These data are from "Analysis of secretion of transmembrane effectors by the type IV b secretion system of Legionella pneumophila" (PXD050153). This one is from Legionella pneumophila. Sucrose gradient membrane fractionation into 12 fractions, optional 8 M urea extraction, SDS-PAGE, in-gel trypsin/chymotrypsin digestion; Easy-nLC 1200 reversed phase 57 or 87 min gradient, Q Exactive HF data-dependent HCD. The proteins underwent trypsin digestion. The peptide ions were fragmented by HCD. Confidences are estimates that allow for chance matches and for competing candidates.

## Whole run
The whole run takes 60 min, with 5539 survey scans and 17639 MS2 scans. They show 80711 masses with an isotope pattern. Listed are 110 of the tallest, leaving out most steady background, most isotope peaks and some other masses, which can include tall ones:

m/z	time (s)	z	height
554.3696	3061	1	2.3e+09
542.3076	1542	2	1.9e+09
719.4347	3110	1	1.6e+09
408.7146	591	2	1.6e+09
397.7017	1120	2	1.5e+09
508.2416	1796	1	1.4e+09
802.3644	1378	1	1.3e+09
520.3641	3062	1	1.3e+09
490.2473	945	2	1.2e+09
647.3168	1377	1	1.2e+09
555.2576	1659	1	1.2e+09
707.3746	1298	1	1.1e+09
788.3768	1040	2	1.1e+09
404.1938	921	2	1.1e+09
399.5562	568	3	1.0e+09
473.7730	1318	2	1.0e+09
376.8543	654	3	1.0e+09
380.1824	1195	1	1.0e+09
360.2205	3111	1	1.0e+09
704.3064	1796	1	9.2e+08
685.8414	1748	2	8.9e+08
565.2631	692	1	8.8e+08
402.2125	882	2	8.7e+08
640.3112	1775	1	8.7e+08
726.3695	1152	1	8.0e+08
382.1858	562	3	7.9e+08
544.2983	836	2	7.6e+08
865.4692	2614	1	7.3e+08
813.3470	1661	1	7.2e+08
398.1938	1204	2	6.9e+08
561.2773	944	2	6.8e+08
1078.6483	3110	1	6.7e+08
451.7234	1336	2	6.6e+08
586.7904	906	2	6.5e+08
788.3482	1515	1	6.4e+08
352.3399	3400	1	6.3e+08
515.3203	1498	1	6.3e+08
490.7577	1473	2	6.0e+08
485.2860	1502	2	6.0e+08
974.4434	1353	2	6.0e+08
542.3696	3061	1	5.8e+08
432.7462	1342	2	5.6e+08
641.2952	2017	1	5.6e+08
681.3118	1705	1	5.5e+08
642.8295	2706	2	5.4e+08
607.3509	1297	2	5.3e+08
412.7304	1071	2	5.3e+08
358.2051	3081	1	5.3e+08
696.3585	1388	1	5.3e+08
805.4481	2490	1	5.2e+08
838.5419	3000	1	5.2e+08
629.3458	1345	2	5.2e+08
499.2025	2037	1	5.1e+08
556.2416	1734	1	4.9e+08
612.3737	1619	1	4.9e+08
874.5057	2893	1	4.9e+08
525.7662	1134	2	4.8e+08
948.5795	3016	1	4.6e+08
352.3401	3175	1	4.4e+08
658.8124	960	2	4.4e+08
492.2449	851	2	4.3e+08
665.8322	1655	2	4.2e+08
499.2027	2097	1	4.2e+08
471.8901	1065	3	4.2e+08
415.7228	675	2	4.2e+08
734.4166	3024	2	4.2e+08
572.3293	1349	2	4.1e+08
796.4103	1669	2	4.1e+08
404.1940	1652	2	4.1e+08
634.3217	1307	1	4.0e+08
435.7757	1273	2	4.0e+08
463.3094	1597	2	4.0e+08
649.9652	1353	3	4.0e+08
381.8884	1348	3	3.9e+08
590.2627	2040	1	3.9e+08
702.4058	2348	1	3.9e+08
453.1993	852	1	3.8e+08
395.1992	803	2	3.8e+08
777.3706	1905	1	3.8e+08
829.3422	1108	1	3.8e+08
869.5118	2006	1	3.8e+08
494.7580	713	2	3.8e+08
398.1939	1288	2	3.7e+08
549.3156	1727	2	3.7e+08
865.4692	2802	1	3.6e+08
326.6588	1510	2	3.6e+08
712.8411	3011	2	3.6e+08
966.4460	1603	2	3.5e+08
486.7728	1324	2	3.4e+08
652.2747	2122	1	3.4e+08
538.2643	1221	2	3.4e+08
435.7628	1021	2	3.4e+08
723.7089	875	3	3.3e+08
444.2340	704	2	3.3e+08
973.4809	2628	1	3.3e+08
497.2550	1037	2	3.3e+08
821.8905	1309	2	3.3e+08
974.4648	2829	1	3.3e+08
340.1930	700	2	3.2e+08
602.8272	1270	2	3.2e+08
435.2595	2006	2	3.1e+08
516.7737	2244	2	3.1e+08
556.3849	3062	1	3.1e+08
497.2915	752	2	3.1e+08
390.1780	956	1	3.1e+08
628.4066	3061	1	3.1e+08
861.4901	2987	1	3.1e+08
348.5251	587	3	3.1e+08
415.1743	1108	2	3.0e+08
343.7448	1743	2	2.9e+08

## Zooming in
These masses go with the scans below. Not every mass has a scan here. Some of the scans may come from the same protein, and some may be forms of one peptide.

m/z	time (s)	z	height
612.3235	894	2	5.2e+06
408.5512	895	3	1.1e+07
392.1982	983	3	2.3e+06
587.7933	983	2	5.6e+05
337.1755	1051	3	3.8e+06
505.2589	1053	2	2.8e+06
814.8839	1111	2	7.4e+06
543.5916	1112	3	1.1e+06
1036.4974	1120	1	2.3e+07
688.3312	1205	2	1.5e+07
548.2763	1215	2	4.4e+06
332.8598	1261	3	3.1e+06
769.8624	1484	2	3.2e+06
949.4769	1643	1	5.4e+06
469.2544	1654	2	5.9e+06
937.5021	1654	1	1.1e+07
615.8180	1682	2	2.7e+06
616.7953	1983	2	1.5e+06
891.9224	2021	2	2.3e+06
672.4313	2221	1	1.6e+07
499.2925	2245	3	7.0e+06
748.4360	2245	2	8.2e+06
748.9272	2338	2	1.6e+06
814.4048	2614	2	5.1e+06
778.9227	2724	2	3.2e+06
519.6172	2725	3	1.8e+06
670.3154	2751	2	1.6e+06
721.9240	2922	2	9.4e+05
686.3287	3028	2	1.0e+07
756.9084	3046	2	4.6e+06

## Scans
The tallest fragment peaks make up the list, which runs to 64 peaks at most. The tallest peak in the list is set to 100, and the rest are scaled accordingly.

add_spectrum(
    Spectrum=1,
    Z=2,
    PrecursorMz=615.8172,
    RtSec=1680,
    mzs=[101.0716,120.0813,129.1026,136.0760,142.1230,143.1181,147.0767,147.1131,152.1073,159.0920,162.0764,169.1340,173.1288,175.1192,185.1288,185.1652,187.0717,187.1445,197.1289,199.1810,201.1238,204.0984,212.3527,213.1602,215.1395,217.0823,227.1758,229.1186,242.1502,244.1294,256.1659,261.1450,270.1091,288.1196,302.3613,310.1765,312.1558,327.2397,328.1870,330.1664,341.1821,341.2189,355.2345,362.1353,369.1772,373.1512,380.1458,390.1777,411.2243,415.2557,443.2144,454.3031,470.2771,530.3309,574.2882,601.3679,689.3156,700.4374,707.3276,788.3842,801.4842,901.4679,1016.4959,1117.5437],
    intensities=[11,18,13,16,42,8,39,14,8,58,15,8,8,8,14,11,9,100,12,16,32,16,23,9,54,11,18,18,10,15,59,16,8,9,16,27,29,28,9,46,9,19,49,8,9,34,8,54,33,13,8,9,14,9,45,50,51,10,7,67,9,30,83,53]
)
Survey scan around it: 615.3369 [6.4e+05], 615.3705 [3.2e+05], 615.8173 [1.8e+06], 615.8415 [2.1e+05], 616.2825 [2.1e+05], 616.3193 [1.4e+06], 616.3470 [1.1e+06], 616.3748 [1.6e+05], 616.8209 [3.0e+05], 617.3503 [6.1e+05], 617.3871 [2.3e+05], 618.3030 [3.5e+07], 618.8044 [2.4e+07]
Peaks accounted for:
- 147.1131: y1 +K
- 310.1765: y2 +Y
- 411.2243: y3 +T
- 574.2882: y4 +Y
- 689.3156: y5 +D
- 788.3842: y6 +V
- 901.4679: y7 +I
- 1016.4959: y8 +D
- 1117.5437: y9 +T
- 215.1395: b2 +IT
- 330.1664: b3 +D
- 129.1026: y1-H2O
- 197.1289: b2-H2O
- 312.1558: b3-H2O
- 187.1445: a2
- 185.1652: int(IV-CO)
- 201.1238: int(DI-CO)
- 213.1602: int(IV)
- 217.0823: int(TD)
- 229.1186: int(DI)
- 328.1870: int(DIV)
- 362.1353: int(DYT-H2O)
- 380.1458: int(DYT)
- 443.2144: int(DIVD)
- 136.0760: Imm-Y
Suggested sequence: ITDIVDYTYK (99%)

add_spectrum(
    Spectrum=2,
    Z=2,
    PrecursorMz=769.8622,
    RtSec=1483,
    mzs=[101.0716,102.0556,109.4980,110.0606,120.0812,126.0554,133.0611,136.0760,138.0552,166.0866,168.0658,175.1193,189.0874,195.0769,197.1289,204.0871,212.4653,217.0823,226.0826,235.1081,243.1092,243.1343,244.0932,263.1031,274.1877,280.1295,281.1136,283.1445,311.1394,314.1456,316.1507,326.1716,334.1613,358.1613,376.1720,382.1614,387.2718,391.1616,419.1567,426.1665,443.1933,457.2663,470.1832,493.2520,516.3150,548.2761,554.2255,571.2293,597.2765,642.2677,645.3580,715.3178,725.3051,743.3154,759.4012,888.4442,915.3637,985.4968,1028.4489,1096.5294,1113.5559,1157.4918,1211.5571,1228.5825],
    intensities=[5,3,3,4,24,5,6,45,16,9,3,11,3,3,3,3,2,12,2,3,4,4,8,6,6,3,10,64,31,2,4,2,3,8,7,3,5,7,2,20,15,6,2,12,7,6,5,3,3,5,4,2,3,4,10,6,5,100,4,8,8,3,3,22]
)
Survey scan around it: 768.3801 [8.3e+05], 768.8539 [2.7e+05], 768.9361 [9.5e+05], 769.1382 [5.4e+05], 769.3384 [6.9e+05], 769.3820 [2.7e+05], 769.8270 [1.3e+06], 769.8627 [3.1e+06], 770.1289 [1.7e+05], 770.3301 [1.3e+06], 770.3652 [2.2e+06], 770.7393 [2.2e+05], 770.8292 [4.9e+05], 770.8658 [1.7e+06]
Peaks accounted for:
- 175.1193: y1 +R
- 274.1877: y2 +V
- 387.2718: y3 +I
- 516.3150: y4 +E
- 645.3580: y5 +E
- 759.4012: y6 +N
- 888.4442: y7 +E
- 985.4968: y8 +P
- 493.2520: y8++
- 1113.5559: y9 +Q
- 1228.5825: y10 +D
- 311.1394: b2 +YF
- 426.1665: b3 +D
- 554.2255: b4 +Q
- 1096.5294: y9-NH3
- 548.2761: y9-H2O++
- 1211.5571: y10-NH3
- 283.1445: a2
- 235.1081: int(FD-CO)
- 243.1343: int(EI)
- 244.0932: int(DQ)
- 263.1031: int(FD)
- 391.1616: int(FDQ)
- 101.0716: Imm-Q
- 102.0556: Imm-E
- 120.0812: Imm-F
- 136.0760: Imm-Y
Suggested sequence: YFDQPENEEIVR (99%)

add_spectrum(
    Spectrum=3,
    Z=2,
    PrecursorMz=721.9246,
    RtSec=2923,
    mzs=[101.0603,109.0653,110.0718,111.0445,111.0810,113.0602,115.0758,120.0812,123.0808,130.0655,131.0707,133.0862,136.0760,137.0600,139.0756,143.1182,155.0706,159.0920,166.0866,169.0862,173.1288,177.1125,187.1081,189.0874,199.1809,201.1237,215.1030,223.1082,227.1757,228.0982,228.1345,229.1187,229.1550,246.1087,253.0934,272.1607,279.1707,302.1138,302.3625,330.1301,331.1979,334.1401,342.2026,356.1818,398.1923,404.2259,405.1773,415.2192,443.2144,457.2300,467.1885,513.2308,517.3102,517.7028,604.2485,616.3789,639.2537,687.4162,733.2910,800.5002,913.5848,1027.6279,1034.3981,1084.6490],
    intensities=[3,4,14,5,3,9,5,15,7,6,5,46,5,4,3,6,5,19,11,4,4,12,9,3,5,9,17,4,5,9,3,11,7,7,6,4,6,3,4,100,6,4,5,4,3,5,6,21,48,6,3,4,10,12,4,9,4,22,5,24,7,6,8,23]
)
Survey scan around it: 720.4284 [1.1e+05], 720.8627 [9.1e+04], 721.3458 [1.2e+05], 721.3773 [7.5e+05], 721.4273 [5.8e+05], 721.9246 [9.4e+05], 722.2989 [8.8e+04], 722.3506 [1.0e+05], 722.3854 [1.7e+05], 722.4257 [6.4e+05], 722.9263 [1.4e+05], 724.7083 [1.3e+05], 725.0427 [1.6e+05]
Peaks accounted for:
- 404.2259: y3 +QTR
- 517.3102: y4 +I
- 616.3789: y5 +V
- 687.4162: y6 +A
- 800.5002: y7 +L
- 913.5848: y8 +L
- 1027.6279: y9 +N
- 1084.6490: y10 +G
- 189.0874: b2 +ST
- 246.1087: b3 +G
- 228.0982: b3-H2O
- 513.2308: b6-NH3
Suggested sequence: STGIGNLLAVIQTR (99%)

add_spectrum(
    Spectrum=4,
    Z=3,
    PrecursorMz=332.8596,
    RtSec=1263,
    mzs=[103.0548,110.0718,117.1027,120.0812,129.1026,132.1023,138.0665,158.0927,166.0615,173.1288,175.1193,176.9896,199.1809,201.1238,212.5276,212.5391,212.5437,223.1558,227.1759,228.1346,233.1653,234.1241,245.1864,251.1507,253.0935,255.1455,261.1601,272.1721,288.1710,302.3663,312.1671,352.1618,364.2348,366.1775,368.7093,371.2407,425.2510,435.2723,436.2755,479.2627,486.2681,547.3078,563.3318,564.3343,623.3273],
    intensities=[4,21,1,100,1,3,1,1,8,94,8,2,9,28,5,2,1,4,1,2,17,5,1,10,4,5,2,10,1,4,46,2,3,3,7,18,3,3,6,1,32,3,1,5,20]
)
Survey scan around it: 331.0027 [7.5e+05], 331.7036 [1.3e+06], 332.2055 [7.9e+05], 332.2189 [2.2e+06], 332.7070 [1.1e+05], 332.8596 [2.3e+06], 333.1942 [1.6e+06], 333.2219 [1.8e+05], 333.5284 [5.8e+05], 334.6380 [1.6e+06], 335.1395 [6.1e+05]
Peaks accounted for:
- 175.1193: y1 +R
- 272.1721: y2 +P
- 371.2407: y3 +V
- 486.2681: y4 +D
- 623.3273: y5 +H
- 312.1671: y5++
- 368.7093: y6++ +I
- 425.2510: y7++ +I
- 261.1601: b2 +FI
- 158.0927: y1-NH3
- 255.1455: y2-NH3
- 233.1653: a2
- 199.1809: int(II-CO)
- 223.1558: int(IH-CO)
- 227.1759: int(II)
- 251.1507: int(IH)
- 253.0935: int(HD)
- 352.1618: int(HDV)
- 364.2348: int(IIH)
- 366.1775: int(IHD)
- 479.2627: int(IIHD)
- 110.0718: Imm-H
- 120.0812: Imm-F
Suggested sequence: FIIHDVPR (99%)

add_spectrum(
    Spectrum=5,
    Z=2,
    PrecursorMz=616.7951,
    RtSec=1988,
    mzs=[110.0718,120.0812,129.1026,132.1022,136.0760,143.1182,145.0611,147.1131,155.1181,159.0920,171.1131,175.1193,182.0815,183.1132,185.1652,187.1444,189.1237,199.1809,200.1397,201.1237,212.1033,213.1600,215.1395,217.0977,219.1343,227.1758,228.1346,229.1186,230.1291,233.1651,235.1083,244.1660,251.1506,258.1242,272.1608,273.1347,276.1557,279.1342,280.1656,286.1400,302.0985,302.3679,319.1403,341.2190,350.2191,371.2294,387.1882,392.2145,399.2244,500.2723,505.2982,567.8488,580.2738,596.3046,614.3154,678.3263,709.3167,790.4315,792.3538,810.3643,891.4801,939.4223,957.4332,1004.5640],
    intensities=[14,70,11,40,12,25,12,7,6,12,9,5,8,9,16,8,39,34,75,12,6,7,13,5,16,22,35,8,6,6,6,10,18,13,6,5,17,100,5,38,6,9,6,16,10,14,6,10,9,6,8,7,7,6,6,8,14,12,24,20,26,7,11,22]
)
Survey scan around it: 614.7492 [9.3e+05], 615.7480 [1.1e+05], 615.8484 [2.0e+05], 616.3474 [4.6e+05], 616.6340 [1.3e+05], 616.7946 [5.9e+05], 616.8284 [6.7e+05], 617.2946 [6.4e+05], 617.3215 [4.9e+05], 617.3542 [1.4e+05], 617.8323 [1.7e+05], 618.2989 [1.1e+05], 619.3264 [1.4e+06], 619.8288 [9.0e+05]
Peaks accounted for:
- 132.1022: y1 +L
- 189.1237: y2 +G
- 276.1557: y3 +S
- 251.1506: b2 +LH
- 350.2191: b3 +V
- 580.2738: b5 +DD
- 709.3167: b6 +E
- 810.3643: b7 +T
- 957.4332: b8 +F
- 171.1131: y2-H2O
- 792.3538: b7-H2O
- 939.4223: b8-H2O
- 110.0718: Imm-H
- 120.0812: Imm-F
Suggested sequence: LHVDDETFSGL (99%)

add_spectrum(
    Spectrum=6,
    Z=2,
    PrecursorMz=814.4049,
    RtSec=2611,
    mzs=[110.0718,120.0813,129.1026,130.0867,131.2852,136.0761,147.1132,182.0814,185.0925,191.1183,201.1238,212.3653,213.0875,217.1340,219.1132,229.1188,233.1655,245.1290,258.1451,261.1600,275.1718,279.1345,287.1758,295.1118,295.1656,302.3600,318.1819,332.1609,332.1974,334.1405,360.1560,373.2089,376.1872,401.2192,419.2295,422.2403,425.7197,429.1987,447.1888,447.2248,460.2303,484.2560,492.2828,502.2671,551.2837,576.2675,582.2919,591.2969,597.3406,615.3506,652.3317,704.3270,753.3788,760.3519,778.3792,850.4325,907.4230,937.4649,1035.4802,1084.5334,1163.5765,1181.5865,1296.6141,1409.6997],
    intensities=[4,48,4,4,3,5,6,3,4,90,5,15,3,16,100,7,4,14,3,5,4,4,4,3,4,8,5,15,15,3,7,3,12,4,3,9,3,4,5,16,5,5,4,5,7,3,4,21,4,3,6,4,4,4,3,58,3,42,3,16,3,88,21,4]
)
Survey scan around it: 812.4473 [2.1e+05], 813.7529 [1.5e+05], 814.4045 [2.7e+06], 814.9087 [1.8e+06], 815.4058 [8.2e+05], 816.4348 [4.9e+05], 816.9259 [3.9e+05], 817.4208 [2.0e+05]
Peaks accounted for:
- 147.1132: y1 +K
- 275.1718: y2 +Q
- 422.2403: y3 +F
- 551.2837: y4 +E
- 652.3317: y5 +T
- 753.3788: y6 +T
- 850.4325: y7 +P
- 425.7197: y7++
- 937.4649: y8 +S
- 1084.5334: y9 +F
- 1181.5865: y10 +P
- 591.2969: y10++
- 1296.6141: y11 +D
- 1409.6997: y12 +L
- 219.1132: b2 +AF
- 332.1974: b3 +L
- 447.2248: b4 +D
- 778.3792: b7 +PFS
- 129.1026: y1-H2O
- 130.0867: y1-NH3
- 258.1451: y2-NH3
- 460.2303: y8-H2O++
- 1163.5765: y10-H2O
- 582.2919: y10-H2O++
- 191.1183: a2
- 419.2295: a4
- 185.0925: int(SP)
- 201.1238: int(LD-CO)
- 213.0875: int(DP)
- 217.1340: int(PF-CO)
- 229.1188: int(LD)
- 233.1655: int(FL-CO)
- 245.1290: int(PF)
- 261.1600: int(FL)
- 332.1609: int(PFS)
- 360.1560: int(DPF)
- 376.1872: int(FLD)
- 429.1987: int(PTTE)
- 447.1888: int(DPFS)
- 576.2675: int(PTTEF)
- 704.3270: int(PTTEFQ)
- 120.0813: Imm-F
Suggested sequence: AFLDPFSPTTEFQK (99%)

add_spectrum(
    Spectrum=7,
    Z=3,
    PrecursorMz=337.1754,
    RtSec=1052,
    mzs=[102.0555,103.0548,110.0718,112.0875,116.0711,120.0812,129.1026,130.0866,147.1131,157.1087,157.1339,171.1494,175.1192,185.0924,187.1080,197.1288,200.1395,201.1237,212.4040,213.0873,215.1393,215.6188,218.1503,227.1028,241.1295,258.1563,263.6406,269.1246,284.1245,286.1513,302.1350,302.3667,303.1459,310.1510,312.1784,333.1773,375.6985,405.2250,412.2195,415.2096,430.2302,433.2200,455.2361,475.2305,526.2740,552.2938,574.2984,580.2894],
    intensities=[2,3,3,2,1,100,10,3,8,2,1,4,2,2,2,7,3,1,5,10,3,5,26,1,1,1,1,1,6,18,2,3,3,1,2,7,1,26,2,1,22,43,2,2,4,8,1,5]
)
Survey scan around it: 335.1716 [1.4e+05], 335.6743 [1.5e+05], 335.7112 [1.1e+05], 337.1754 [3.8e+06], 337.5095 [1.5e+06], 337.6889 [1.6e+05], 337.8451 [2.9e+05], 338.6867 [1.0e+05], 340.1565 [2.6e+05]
Peaks accounted for:
- 147.1131: y1 +K
- 218.1503: y2 +A
- 333.1773: y3 +D
- 430.2302: y4 +P
- 215.6188: y4++
- 286.1513: b2 +RE
- 433.2200: b3 +F
- 580.2894: b4 +F
- 129.1026: y1-H2O
- 130.0866: y1-NH3
- 200.1395: y2-H2O
- 201.1237: y2-NH3
- 412.2195: y4-H2O
- 269.1246: b2-NH3
- 415.2096: b3-H2O
- 258.1563: a2
- 405.2250: a3
- 552.2938: a4
- 185.0924: int(PD-CO)
- 213.0873: int(PD)
- 284.1245: int(PDA)
- 102.0555: Imm-E
- 112.0875: Imm-R-NH3
- 120.0812: Imm-F
Suggested sequence: REFFPDAK (99%)

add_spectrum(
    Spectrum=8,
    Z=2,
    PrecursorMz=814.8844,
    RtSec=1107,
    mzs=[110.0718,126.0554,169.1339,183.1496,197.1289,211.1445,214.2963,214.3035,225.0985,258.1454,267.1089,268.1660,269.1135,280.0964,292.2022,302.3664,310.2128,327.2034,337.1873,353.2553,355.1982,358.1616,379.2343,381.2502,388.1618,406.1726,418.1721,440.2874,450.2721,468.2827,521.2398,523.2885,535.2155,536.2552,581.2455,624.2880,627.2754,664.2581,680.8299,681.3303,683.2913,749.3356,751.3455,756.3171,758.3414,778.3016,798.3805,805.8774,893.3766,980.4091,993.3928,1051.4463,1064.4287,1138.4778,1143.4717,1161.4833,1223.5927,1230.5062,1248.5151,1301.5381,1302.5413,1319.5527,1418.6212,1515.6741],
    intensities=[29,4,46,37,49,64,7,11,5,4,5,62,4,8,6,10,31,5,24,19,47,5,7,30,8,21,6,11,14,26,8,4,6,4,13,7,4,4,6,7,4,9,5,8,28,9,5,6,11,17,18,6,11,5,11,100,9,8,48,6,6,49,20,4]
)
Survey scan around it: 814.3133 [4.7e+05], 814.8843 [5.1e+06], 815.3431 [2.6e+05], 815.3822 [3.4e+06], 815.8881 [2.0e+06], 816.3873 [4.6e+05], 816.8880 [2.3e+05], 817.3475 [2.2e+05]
Peaks accounted for:
- 269.1135: y2 +SY
- 406.1726: y3 +H
- 535.2155: y4 +E
- 664.2581: y5 +E
- 778.3016: y6 +N
- 993.3928: y8 +SQ
- 1064.4287: y9 +A
- 1161.4833: y10 +P
- 581.2455: y10++
- 1248.5151: y11 +S
- 1319.5527: y12 +A
- 1418.6212: y13 +V
- 1515.6741: y14 +P
- 758.3414: y14++
- 211.1445: b2 +IP
- 310.2128: b3 +V
- 381.2502: b4 +A
- 468.2827: b5 +S
- 1223.5927: b12
- 680.8299: b13++ +H
- 388.1618: y3-H2O
- 1143.4717: y10-H2O
- 1230.5062: y11-H2O
- 1301.5381: y12-H2O
- 749.3356: y14-H2O++
- 292.2022: b3-H2O
- 450.2721: b5-H2O
- 183.1496: a2
- 353.2553: a4
- 440.2874: a5
- 805.8774: p-H2O++
- 169.1339: int(PV-CO)
- 197.1289: int(PV)
- 225.0985: int(HS)
- 258.1454: int(VAS)
- 267.1089: int(EH)
- 268.1660: int(PVA)
- 355.1982: int(PVAS)
- 523.2885: int(PVASPA)
- 627.2754: int(PASQNE)
- 110.0718: Imm-H
- 681.3303: b13++ M+1
- 1302.5413: y12-H2O M+1
Suggested sequence: IPVASPASQNEEHSY (99%)

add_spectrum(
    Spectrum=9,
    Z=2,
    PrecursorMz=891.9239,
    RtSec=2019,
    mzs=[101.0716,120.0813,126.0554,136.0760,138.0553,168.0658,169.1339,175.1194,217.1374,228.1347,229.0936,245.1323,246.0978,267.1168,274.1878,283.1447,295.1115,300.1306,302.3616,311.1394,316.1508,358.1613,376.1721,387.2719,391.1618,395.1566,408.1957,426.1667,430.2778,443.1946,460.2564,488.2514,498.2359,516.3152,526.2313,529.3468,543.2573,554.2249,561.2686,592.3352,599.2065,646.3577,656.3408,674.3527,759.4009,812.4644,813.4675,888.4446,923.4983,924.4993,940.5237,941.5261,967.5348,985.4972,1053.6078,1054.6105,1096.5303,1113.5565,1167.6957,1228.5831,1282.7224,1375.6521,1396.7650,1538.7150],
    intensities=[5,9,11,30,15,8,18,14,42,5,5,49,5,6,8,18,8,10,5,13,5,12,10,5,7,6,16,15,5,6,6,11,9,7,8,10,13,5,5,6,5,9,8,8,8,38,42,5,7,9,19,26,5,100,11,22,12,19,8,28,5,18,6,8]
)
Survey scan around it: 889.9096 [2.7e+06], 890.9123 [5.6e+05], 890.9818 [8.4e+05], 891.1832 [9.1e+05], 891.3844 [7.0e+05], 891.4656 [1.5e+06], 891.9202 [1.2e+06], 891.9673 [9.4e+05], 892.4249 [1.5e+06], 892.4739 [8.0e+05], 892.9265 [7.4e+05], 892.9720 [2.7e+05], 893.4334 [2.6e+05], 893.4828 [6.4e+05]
Against scan 2, this peptide measures about 244.12 Da heavier. Recurring here: that scan's y2, y3, y4, y6, y7, y8, y9 and y10.
Peaks accounted for:
- 175.1194: y1 +R
- 274.1878: y2 +V
- 387.2719: y3 +I
- 516.3152: y4 +E
- 759.4009: y6 +NE
- 888.4446: y7 +E
- 985.4972: y8 +P
- 1113.5565: y9 +Q
- 1228.5831: y10 +D
- 1375.6521: y11 +F
- 1538.7150: y12 +Y
- 245.1323: b2 +IM
- 408.1957: b3 +Y
- 1096.5303: y9-NH3
- 217.1374: a2
- 267.1168: int(MY-CO)
- 283.1447: int(YF-CO)
- 295.1115: int(MY)
- 311.1394: int(YF)
- 391.1618: int(FDQ)
- 426.1667: int(YFD)
- 554.2249: int(YFDQ)
- 101.0716: Imm-Q
- 120.0813: Imm-F
- 136.0760: Imm-Y
Suggested sequence: IMYFDQPENEEIVR (99%)

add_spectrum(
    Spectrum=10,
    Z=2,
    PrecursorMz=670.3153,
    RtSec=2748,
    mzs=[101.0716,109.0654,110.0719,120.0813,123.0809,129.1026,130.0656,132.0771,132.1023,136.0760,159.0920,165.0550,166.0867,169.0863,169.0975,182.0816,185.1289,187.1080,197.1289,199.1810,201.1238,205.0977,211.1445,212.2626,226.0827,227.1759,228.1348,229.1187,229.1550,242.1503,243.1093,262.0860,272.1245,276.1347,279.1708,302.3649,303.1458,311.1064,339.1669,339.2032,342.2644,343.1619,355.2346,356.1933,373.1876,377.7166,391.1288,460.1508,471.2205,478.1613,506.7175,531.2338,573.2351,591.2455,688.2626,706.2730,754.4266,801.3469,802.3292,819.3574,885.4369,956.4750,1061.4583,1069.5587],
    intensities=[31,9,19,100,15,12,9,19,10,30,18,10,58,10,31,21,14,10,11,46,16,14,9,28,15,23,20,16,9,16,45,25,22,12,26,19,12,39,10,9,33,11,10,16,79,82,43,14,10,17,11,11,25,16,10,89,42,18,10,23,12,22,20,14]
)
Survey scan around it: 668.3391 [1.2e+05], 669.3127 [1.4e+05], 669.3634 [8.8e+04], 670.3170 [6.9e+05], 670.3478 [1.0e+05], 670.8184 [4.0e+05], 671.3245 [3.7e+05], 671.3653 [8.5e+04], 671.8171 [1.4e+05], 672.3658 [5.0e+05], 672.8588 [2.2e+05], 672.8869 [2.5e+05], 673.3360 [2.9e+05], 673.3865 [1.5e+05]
Peaks accounted for:
- 166.0867: y1 +F
- 279.1708: y2 +I
- 262.0860: b2 +M[+15.9949]N
- 391.1288: b3 +E
- 478.1613: b4 +S
- 591.2455: b5 +I
- 706.2730: b6 +D
- 819.3574: b7 +I
- 1061.4583: b9 +NQ
- 460.1508: b4-H2O
- 573.2351: b5-H2O
- 688.2626: b6-H2O
- 801.3469: b7-H2O
- 802.3292: b7-NH3
- 343.1619: int(DIN)
- 356.1933: int(INQ)
- 471.2205: int(DINQ)
- 101.0716: Imm-Q
- 120.0813: Imm-F
Suggested sequence: M[+15.9949]NESIDINQIF (99%)

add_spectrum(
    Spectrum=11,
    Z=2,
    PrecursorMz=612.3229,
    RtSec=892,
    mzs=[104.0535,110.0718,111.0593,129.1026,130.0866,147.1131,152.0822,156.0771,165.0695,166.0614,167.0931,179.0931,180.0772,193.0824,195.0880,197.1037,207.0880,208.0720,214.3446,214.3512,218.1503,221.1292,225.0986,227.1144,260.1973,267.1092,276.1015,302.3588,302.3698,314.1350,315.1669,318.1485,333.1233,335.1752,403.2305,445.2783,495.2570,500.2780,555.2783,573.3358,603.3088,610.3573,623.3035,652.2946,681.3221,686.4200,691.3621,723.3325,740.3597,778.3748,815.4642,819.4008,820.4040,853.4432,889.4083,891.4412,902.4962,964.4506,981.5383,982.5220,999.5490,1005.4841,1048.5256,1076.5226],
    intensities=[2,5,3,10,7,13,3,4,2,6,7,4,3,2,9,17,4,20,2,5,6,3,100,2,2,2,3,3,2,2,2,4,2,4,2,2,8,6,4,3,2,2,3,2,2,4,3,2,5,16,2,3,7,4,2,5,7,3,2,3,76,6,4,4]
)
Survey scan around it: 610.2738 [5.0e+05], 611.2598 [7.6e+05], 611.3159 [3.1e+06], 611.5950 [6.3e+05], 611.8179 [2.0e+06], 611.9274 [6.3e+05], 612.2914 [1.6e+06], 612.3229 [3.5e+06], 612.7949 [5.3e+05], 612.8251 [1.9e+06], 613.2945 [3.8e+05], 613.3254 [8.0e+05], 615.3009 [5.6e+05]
Peaks accounted for:
- 147.1131: y1 +K
- 260.1973: y2 +L
- 445.2783: y4 +NA
- 573.3358: y5 +Q
- 686.4200: y6 +L
- 815.4642: y7 +E
- 902.4962: y8 +S
- 999.5490: y9 +P
- 500.2780: y9++
- 225.0986: b2 +SH
- 964.4506: b9
- 129.1026: y1-H2O
- 130.0866: y1-NH3
- 981.5383: y9-H2O
- 982.5220: y9-NH3
- 207.0880: b2-H2O
- 197.1037: a2
- 314.1350: int(PSE)
- 555.2783: int(PSELQ)
- 110.0718: Imm-H
Suggested sequence: SHPSELQNALK (99%)

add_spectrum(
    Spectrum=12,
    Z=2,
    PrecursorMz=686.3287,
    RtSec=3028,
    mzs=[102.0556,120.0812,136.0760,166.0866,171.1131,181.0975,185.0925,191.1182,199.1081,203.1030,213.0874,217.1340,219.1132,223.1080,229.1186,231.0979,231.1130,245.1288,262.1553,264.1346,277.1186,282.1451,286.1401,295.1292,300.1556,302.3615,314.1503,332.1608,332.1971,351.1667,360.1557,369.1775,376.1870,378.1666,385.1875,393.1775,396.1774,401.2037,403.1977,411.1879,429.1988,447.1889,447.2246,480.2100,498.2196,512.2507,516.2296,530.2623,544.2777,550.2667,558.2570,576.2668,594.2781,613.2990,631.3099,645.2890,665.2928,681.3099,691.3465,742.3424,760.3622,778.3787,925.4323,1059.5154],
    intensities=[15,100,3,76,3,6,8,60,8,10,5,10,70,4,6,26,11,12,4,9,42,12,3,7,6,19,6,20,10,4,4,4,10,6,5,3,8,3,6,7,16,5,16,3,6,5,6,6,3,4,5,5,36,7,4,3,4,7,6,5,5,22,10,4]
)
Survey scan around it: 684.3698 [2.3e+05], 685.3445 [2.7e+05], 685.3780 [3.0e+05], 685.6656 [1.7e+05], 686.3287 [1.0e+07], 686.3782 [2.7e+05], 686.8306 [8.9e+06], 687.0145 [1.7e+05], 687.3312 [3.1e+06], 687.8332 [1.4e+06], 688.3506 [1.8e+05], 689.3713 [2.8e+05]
Relative to scan 6, the neutral mass is about 256.15 Da lighter. Shared peaks include that scan's b2, b3, b4 and b7. Shifted by that mass: scan 6's y3 to 166.0866 (y1 here), y4 to 295.1292 (y2 here), y5 to 396.1774 (y3 here), y7 to 594.2781 (y5 here), y8 to 681.3099 (y6 here).
Peaks accounted for:
- 166.0866: y1 +F
- 295.1292: y2 +E
- 396.1774: y3 +T
- 594.2781: y5 +PT
- 681.3099: y6 +S
- 925.4323: y8 +PF
- 219.1132: b2 +AF
- 332.1971: b3 +L
- 447.2246: b4 +D
- 544.2777: b5 +P
- 691.3465: b6 +F
- 778.3787: b7 +S
- 277.1186: y2-H2O
- 378.1666: y3-H2O
- 576.2668: y5-H2O
- 760.3622: b7-H2O
- 1059.5154: b10-H2O
- 191.1182: a2
- 171.1131: int(PT-CO)
- 181.0975: int(PT-H2O)
- 185.0925: int(SP)
- 199.1081: int(PT)
- 203.1030: int(TT)
- 213.0874: int(DP)
- 217.1340: int(PF-CO)
- 229.1186: int(LD)
- 231.0979: int(TE)
- 245.1288: int(PF)
- 282.1451: int(PTT-H2O)
- 286.1401: int(SPT)
- 300.1556: int(PTT)
- 314.1503: int(PFS-H2O)
- 332.1608: int(PFS)
- 360.1557: int(DPF)
- 376.1870: int(FLD)
- 429.1988: int(PTTE)
- 447.1889: int(DPFS)
- 530.2623: int(PFSPT)
- 631.3099: int(PFSPTT)
- 102.0556: Imm-E
- 120.0812: Imm-F
Suggested sequence: AFLDPFSPTTEF (99%)

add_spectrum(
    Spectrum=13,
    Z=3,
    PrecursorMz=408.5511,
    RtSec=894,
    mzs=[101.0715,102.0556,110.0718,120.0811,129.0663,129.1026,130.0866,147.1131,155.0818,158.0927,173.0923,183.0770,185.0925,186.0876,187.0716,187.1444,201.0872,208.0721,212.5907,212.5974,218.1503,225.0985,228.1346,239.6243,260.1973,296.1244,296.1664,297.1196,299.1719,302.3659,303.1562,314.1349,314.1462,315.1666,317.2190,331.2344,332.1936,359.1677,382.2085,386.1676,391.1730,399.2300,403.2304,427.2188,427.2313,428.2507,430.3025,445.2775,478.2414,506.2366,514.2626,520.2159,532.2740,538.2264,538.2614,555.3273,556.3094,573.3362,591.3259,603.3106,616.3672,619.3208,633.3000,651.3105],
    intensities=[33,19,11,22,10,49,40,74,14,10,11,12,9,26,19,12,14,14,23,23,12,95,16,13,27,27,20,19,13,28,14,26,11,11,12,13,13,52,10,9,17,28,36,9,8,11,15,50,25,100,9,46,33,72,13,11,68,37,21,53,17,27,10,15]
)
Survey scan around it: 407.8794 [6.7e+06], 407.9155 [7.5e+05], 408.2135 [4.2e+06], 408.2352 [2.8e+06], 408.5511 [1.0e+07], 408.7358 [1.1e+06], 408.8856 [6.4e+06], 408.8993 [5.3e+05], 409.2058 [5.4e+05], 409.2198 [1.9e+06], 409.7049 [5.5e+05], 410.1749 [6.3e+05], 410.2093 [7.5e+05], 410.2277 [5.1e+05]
Same neutral mass as scan 11, at another charge and at about the same time. Recurring here: that scan's b2, y1, y2, y4 and y5.
Peaks accounted for:
- 147.1131: y1 +K
- 260.1973: y2 +L
- 331.2344: y3 +A
- 445.2775: y4 +N
- 573.3362: y5 +Q
- 225.0985: b2 +SH
- 538.2264: b5 +PSE
- 651.3105: b6 +L
- 129.1026: y1-H2O
- 130.0866: y1-NH3
- 428.2507: y4-NH3
- 556.3094: y5-NH3
- 399.2300: y7-H2O++
- 391.1730: b4-H2O
- 520.2159: b5-H2O
- 633.3000: b6-H2O
- 296.1244: int(PSE-H2O)
- 299.1719: int(NAL)
- 314.1349: int(PSE)
- 314.1462: int(QNA)
- 427.2188: int(PSEL)
- 427.2313: int(LQNA)
- 101.0715: Imm-Q
- 102.0556: Imm-E
- 110.0718: Imm-H
Suggested sequence: SHPSELQNALK (99%)

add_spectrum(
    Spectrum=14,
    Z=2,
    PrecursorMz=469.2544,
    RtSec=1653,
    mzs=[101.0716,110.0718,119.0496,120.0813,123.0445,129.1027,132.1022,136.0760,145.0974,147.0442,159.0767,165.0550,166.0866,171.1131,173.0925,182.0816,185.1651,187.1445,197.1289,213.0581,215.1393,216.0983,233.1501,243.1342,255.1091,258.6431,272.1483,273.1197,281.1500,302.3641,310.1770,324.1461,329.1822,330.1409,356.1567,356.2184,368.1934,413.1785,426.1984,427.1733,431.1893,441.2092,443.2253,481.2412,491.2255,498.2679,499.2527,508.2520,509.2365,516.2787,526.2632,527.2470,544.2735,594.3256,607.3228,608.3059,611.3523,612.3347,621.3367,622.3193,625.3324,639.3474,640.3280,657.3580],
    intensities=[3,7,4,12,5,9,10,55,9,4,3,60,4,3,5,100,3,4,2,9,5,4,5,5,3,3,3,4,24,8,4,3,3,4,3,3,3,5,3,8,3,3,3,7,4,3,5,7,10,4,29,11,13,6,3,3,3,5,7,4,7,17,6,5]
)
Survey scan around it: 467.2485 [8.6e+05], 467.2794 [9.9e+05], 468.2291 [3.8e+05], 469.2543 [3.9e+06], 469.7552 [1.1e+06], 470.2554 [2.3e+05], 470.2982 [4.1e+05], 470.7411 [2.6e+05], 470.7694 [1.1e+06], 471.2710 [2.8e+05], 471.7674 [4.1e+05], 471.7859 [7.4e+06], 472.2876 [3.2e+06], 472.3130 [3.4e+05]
Peaks accounted for:
- 182.0816: y1 +Y
- 281.1500: y2 +V
- 171.1131: b2 +IG
- 329.1822: b4 +TG
- 443.2253: b5 +N
- 544.2735: b6 +T
- 657.3580: b7 +I
- 426.1984: b5-NH3
- 526.2632: b6-H2O
- 527.2470: b6-NH3
- 639.3474: b7-H2O
- 640.3280: b7-NH3
- 516.2787: a6
- 159.0767: int(GT)
- 187.1445: int(TI-CO)
- 197.1289: int(TI-H2O)
- 215.1393: int(TI)
- 216.0983: int(NT)
- 255.1091: int(TGN-H2O)
- 273.1197: int(TGN)
- 330.1409: int(GTGN)
- 136.0760: Imm-Y
Suggested sequence: IGTGNTIVY (99%)

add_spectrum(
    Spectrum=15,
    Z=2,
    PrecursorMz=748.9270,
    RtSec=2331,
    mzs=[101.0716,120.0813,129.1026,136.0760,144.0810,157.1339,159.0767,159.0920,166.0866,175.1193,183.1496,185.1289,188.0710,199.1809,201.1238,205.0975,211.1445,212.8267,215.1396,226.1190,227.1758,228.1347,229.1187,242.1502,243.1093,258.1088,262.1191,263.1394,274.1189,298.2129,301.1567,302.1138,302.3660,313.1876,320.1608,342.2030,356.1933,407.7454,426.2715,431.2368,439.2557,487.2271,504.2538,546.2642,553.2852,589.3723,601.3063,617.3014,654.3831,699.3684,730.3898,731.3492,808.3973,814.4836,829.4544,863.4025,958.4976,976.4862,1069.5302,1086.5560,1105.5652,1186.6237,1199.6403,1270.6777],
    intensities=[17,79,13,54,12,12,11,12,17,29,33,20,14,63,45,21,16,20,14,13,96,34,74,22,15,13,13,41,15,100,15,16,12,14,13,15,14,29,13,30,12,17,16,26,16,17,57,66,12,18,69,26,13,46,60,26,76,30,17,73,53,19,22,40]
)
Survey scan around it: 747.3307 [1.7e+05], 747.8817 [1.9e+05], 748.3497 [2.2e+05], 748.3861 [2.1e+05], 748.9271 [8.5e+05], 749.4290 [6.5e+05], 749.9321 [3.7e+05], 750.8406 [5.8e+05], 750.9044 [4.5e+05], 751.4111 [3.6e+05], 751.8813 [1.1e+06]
Peaks accounted for:
- 175.1193: y1 +R
- 431.2368: y3 +QQ
- 546.2642: y4 +N[+0.9840]
- 617.3014: y5 +A
- 730.3898: y6 +I
- 829.4544: y7 +V
- 958.4976: y8 +E
- 1086.5560: y9 +Q
- 1199.6403: y10 +L
- 1270.6777: y11 +A
- 227.1758: b2 +IL
- 298.2129: b3 +A
- 1069.5302: y9-NH3
- 199.1809: a2
- 313.1876: int(ALQ)
- 342.2030: int(EVI)
- 426.2715: int(LALQ)
- 101.0716: Imm-Q
Suggested sequence: ILALQEVIAN[+0.9840]QQR (80%); else ILALQEVIANQQ[+0.9840]R (10%); else ILALQEVIANQ[+0.9840]QR (10%)
The fragments leave the site open.

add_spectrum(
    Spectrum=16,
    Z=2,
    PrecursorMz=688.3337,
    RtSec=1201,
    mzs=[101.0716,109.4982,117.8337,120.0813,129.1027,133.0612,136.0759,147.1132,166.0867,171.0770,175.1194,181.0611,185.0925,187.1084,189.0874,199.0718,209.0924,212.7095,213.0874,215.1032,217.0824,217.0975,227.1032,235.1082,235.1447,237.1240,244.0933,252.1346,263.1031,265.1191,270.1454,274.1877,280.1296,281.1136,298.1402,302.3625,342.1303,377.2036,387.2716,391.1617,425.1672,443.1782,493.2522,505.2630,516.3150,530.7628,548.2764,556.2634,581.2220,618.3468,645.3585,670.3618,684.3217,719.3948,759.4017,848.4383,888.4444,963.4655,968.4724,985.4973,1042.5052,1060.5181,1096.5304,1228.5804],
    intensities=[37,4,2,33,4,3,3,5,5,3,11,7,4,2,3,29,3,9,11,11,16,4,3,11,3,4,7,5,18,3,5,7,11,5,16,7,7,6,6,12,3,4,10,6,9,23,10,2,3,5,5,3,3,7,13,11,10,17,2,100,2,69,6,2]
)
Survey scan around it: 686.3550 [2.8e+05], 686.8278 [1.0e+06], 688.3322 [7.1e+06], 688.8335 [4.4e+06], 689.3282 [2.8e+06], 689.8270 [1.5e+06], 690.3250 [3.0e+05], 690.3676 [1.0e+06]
Against scan 2, the neutral mass is about 163.06 Da lighter. The peaks in common include that scan's y3, y4, y5, y6, y7, y8, y8++ and y10. Shifted by that mass: that scan's b3 to 263.1031 (b2 here), b4 to 391.1617 (b3 here).
Peaks accounted for:
- 175.1194: y1 +R
- 274.1877: y2 +V
- 387.2716: y3 +I
- 516.3150: y4 +E
- 645.3585: y5 +E
- 759.4017: y6 +N
- 888.4444: y7 +E
- 985.4973: y8 +P
- 493.2522: y8++
- 1228.5804: y10 +DQ
- 263.1031: b2 +FD
- 391.1617: b3 +Q
- 968.4724: y8-NH3
- 1096.5304: y9-NH3
- 548.2764: y9-H2O++
- 235.1082: a2
- 101.0716: Imm-Q
- 120.0813: Imm-F
Suggested sequence: FDQPENEEIVR (90%)

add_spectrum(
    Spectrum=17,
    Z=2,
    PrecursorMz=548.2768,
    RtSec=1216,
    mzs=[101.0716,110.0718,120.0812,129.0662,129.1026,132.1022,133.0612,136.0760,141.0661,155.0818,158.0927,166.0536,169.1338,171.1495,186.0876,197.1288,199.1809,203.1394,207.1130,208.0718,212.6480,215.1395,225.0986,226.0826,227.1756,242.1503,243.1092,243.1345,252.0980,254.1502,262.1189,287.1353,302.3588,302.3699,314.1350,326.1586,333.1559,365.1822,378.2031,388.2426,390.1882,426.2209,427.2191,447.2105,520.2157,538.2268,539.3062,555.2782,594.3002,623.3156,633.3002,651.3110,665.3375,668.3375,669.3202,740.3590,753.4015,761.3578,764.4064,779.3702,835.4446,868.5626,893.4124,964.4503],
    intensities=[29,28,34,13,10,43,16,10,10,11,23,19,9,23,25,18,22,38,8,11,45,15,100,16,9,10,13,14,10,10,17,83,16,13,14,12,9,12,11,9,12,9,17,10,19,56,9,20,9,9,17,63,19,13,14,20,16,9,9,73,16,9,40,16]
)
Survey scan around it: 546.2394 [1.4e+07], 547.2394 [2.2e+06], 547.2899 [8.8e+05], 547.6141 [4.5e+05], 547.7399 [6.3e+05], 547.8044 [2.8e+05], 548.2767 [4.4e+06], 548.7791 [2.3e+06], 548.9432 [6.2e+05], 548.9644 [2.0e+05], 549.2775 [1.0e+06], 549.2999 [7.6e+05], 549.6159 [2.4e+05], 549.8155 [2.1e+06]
Compared with scan 11, the neutral mass is about 128.09 Da lighter. Recurring here: that scan's b2 and b9. Shifted by that mass: that scan's y2 to 132.1022 (y1 here).
Peaks accounted for:
- 132.1022: y1 +L
- 203.1394: y2 +A
- 225.0986: b2 +SH
- 538.2268: b5 +PSE
- 651.3110: b6 +L
- 326.1586: b6++
- 779.3702: b7 +Q
- 390.1882: b7++
- 893.4124: b8 +N
- 447.2105: b8++
- 964.4503: b9 +A
- 520.2157: b5-H2O
- 633.3002: b6-H2O
- 761.3578: b7-H2O
- 623.3156: a6
- 314.1350: int(PSE)
- 427.2191: int(PSEL)
- 555.2782: int(PSELQ)
- 669.3202: int(PSELQN)
- 101.0716: Imm-Q
- 110.0718: Imm-H
Suggested sequence: SHPSELQNAL (99%)

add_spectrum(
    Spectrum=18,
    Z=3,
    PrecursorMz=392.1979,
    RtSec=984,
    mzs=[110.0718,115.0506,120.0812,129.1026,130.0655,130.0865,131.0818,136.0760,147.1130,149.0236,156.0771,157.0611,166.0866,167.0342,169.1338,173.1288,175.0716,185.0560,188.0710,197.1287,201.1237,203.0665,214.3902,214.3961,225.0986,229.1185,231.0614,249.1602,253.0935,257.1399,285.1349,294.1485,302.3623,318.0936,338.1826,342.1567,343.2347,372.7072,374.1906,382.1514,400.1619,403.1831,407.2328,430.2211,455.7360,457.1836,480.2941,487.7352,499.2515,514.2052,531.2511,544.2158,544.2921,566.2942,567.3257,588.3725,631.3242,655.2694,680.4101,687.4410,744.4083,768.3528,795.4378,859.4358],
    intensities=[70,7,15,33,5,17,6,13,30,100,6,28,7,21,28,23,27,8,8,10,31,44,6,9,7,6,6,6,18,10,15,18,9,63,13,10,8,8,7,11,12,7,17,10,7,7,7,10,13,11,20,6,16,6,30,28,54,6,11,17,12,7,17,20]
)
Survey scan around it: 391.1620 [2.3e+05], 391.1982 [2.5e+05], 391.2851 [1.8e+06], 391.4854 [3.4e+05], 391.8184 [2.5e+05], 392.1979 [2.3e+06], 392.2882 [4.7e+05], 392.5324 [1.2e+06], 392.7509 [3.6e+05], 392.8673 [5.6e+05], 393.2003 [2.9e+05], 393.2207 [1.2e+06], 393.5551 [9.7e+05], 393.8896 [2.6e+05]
Peaks accounted for:
- 147.1130: y1 +K
- 294.1485: y2 +M[+15.9949]
- 407.2328: y3 +L
- 544.2921: y4 +H
- 631.3242: y5 +S
- 744.4083: y6 +I
- 372.7072: y6++
- 859.4358: y7 +D
- 430.2211: y7++
- 487.7352: y8++ +D
- 531.2511: y9++ +S
- 201.1237: b2 +IS
- 768.3528: b7
- 129.1026: y1-H2O
- 130.0865: y1-NH3
- 343.2347: y3-CH4SO
- 480.2941: y4-CH4SO
- 567.3257: y5-CH4SO
- 680.4101: y6-CH4SO
- 795.4378: y7-CH4SO
- 455.7360: y8-CH4SO++
- 499.2515: y9-CH4SO++
- 173.1288: a2
- 318.0936: int(SDD)
- 338.1826: int(ISH)
- 110.0718: Imm-H
Suggested sequence: ISDDISHLM[+15.9949]K (99%)

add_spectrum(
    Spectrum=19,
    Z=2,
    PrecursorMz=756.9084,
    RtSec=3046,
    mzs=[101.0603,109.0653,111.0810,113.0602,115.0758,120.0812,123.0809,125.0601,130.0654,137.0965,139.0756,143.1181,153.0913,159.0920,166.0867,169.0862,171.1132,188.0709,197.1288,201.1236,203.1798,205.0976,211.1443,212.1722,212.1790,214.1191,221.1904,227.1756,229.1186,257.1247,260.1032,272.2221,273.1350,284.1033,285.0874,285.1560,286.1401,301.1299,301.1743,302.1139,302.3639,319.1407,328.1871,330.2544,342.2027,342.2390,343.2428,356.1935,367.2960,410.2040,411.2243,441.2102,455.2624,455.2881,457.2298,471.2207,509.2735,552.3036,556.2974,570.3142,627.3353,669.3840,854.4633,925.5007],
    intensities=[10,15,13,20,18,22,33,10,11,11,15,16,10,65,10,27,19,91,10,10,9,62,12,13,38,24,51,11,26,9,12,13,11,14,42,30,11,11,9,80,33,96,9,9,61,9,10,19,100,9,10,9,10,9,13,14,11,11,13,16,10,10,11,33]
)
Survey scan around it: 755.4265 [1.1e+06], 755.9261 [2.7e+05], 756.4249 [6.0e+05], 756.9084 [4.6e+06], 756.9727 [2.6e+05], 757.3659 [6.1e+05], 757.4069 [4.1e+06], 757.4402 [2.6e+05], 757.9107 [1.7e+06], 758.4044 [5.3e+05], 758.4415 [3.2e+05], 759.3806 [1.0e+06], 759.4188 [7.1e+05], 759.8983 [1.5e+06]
Peaks accounted for:
- 205.0976: y1 +W
- 319.1407: y2 +N
- 229.1186: b2 +LD
- 342.2027: b3 +L
- 455.2881: b4 +L
- 570.3142: b5 +D
- 669.3840: b6 +V
- 854.4633: b8 +AN
- 925.5007: b9 +A
- 301.1299: y2-H2O
- 302.1139: y2-NH3
- 552.3036: b5-H2O
- 201.1236: a2
- 257.1247: int(ANA)
- 285.1560: int(VAN)
- 286.1401: int(DVA)
- 328.1871: int(LDV)
- 356.1935: int(VANA)
- 457.2298: int(DLLD)
- 159.0920: Imm-W
Suggested sequence: LDLLDVANAVAVNW (99%)

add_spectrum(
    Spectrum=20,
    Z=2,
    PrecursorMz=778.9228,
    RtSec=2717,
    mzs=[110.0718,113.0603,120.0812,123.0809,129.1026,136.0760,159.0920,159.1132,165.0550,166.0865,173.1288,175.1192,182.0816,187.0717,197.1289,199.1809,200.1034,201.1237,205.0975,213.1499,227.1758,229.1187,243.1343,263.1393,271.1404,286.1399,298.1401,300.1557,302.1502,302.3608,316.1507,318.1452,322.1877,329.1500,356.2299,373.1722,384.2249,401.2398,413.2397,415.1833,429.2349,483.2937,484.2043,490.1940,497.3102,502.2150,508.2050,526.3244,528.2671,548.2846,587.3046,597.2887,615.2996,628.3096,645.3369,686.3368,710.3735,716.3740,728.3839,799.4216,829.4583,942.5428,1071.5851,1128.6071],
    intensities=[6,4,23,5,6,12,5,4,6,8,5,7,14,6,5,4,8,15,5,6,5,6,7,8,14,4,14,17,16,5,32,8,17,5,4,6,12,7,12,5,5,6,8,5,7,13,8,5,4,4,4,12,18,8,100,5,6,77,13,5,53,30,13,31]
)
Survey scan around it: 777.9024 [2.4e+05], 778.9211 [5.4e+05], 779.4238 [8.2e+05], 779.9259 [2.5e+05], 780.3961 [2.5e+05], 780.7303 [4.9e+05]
Peaks accounted for:
- 175.1192: y1 +R
- 322.1877: y2 +F
- 548.2846: y4 +PE
- 645.3369: y5 +P
- 716.3740: y6 +A
- 829.4583: y7 +I
- 942.5428: y8 +L
- 1071.5851: y9 +E
- 1128.6071: y10 +G
- 201.1237: b2 +IS
- 316.1507: b3 +D
- 429.2349: b4 +L
- 615.2996: b6 +GE
- 728.3839: b7 +L
- 628.3096: y5-NH3
- 298.1401: b3-H2O
- 597.2887: b6-H2O
- 710.3735: b7-H2O
- 173.1288: a2
- 401.2398: a4
- 587.3046: a6
- 187.0717: int(GE)
- 199.1809: int(LI-CO)
- 227.1758: int(LI)
- 229.1187: int(DL)
- 243.1343: int(EL)
- 286.1399: int(DLG)
- 300.1557: int(LGE)
- 373.1722: int(SDLG)
- 413.2397: int(LGEL)
- 415.1833: int(DLGE)
- 120.0812: Imm-F
Suggested sequence: ISDLGELIAPPEFR (99%)

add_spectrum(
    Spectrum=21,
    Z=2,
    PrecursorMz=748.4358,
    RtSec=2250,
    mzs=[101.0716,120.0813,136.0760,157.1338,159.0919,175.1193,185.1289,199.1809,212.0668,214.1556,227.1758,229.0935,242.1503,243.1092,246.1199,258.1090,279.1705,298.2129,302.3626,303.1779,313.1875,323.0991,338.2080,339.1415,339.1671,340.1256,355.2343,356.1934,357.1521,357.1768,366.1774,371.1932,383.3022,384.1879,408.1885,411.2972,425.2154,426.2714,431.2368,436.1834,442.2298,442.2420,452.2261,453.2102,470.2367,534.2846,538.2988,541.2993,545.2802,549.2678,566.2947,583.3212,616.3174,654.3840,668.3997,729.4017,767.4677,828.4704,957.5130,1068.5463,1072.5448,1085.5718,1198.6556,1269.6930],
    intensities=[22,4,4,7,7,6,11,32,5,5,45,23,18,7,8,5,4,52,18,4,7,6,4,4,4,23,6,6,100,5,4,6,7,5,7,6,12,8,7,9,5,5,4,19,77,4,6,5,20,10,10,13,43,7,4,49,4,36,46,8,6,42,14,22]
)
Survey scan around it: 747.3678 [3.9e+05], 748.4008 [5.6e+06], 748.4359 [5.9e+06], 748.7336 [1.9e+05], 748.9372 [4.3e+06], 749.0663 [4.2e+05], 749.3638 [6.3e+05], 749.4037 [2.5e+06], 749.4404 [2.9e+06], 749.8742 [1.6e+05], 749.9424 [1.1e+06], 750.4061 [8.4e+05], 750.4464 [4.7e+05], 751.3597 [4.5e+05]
Peaks accounted for:
- 175.1193: y1 +R
- 303.1779: y2 +Q
- 431.2368: y3 +Q
- 545.2802: y4 +N
- 616.3174: y5 +A
- 729.4017: y6 +I
- 828.4704: y7 +V
- 957.5130: y8 +E
- 1085.5718: y9 +Q
- 1198.6556: y10 +L
- 1269.6930: y11 +A
- 227.1758: b2 +IL
- 298.2129: b3 +A
- 411.2972: b4 +L
- 668.3997: b6 +QE
- 767.4677: b7 +V
- 1068.5463: y9-NH3
- 534.2846: y9-H2O++
- 199.1809: a2
- 383.3022: a4
- 157.1338: int(LA-CO)
- 185.1289: int(LA)
- 214.1556: int(LQ-CO)
- 242.1503: int(LQ)
- 243.1092: int(NQ)
- 258.1090: int(QE)
- 313.1875: int(ALQ)
- 339.1671: int(QEV-H2O)
- 357.1768: int(QEV)
- 371.1932: int(LQE)
- 426.2714: int(LALQ)
- 442.2298: int(ALQE)
- 101.0716: Imm-Q
Suggested sequence: ILALQEVIANQQR (99%)

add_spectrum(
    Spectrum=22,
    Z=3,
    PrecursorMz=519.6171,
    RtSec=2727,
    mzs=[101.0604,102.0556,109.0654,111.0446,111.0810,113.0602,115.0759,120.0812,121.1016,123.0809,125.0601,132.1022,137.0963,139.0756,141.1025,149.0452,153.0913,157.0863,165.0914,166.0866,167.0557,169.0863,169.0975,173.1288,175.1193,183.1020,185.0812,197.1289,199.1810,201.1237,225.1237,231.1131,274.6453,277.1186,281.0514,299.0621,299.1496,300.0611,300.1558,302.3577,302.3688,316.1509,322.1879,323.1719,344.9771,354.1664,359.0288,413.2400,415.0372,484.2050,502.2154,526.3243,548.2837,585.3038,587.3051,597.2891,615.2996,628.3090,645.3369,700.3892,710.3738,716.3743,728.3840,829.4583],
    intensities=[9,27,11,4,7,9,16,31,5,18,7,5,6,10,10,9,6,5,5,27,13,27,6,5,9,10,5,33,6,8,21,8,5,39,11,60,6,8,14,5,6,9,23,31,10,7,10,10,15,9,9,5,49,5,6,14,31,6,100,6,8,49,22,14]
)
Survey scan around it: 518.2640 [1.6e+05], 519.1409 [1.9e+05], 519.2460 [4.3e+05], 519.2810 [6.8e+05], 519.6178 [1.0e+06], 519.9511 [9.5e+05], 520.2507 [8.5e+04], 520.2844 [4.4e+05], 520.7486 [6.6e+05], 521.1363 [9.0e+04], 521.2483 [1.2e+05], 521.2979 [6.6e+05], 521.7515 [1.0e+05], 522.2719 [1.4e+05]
Same neutral mass as scan 20, at another charge and at about the same time. Recurring here: that scan's b6, b7, y1, y2, y4, y5, y6 and y7.
Peaks accounted for:
- 175.1193: y1 +R
- 322.1879: y2 +F
- 548.2837: y4 +PE
- 274.6453: y4++
- 645.3369: y5 +P
- 323.1719: y5++
- 716.3743: y6 +A
- 829.4583: y7 +I
- 201.1237: b2 +IS
- 316.1509: b3 +D
- 615.2996: b6 +LGE
- 728.3840: b7 +L
- 628.3090: y5-NH3
- 597.2891: b6-H2O
- 710.3738: b7-H2O
- 173.1288: a2
- 587.3051: a6
- 700.3892: a7
- 141.1025: int(AP-CO)
- 169.0975: int(AP)
- 277.1186: int(EF)
- 300.1558: int(LGE)
- 413.2400: int(LGEL)
- 102.0556: Imm-E
- 120.0812: Imm-F
Suggested sequence: ISDLGELIAPPEFR (99%)

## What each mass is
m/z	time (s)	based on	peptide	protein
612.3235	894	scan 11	SHPSELQNALK	Secreted endonuclease (Q9S4T4)
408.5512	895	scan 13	SHPSELQNALK	Secreted endonuclease (Q9S4T4)
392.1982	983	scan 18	ISDDISHLM[+15.9949]K	nuoN
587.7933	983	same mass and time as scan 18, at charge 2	ISDDISHLM[+15.9949]K	nuoN
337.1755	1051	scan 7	REFFPDAK	Type II secretion system protein L (A0AAN5T0K9)
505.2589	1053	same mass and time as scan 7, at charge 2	REFFPDAK	Type II secretion system protein L (A0AAN5T0K9)
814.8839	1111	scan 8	IPVASPASQNEEHSY	Type II secretion system protein L (A0AAN5T0K9)
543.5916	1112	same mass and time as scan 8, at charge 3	IPVASPASQNEEHSY	Type II secretion system protein L (A0AAN5T0K9)
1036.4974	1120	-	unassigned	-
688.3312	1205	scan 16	FDQPENEEIVR	nuoN
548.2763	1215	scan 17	SHPSELQNAL	Secreted endonuclease (Q9S4T4)
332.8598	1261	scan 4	FIIHDVPR	DUF4116 domain-containing protein (A0AAN5T0B4)
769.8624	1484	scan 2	YFDQPENEEIVR	nuoN
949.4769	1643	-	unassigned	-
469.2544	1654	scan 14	IGTGNTIVY	nuoN
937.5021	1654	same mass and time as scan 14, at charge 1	IGTGNTIVY	nuoN
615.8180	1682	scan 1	ITDIVDYTYK	sppA
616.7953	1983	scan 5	LHVDDETFSGL	sppA
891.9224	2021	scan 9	IMYFDQPENEEIVR	nuoN
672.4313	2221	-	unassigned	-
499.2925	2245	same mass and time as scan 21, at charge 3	ILALQEVIANQQR	Secreted endonuclease (Q9S4T4)
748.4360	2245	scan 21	ILALQEVIANQQR	Secreted endonuclease (Q9S4T4)
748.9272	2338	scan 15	ILALQEVIAN[+0.9840]QQR (site uncertain)	Secreted endonuclease (Q9S4T4)
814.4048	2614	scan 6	AFLDPFSPTTEFQK	sppA
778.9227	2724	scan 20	ISDLGELIAPPEFR	Type II secretion system protein L (A0AAN5T0K9)
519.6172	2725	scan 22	ISDLGELIAPPEFR	Type II secretion system protein L (A0AAN5T0K9)
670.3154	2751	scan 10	M[+15.9949]NESIDINQIF	fabZ
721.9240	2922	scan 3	STGIGNLLAVIQTR	nuoN
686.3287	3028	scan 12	AFLDPFSPTTEF	sppA
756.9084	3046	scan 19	LDLLDVANAVAVNW	nuoN

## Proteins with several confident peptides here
- Scans 1, 5, 6 and 12: 4 peptides of S49 family peptidase (sppA, A0A378K8U2). These scans cover residues 201-214, 240-250 and 279-288 of its 318 residues.
- Scans 2, 3, 9, 14, 16, 18 and 19: 7 peptides of NADH-quinone oxidoreductase subunit N (nuoN, A0AAN5T016). These scans cover residues 81-90, 197-210, 294-307 and 441-463 of its 490 residues.
- Scans 7, 8, 20 and 22: 3 peptides of Type II secretion system protein L (JBJ86_07570, A0AAN5T0K9). These scans cover residues 21-34, 187-201 and 275-282 of its 379 residues.
- Scans 11, 13, 15, 17 and 21: 3 peptides of Secreted endonuclease (JBJ86_02265, Q9S4T4). These scans cover residues 28-38 and 78-90 of its 127 residues.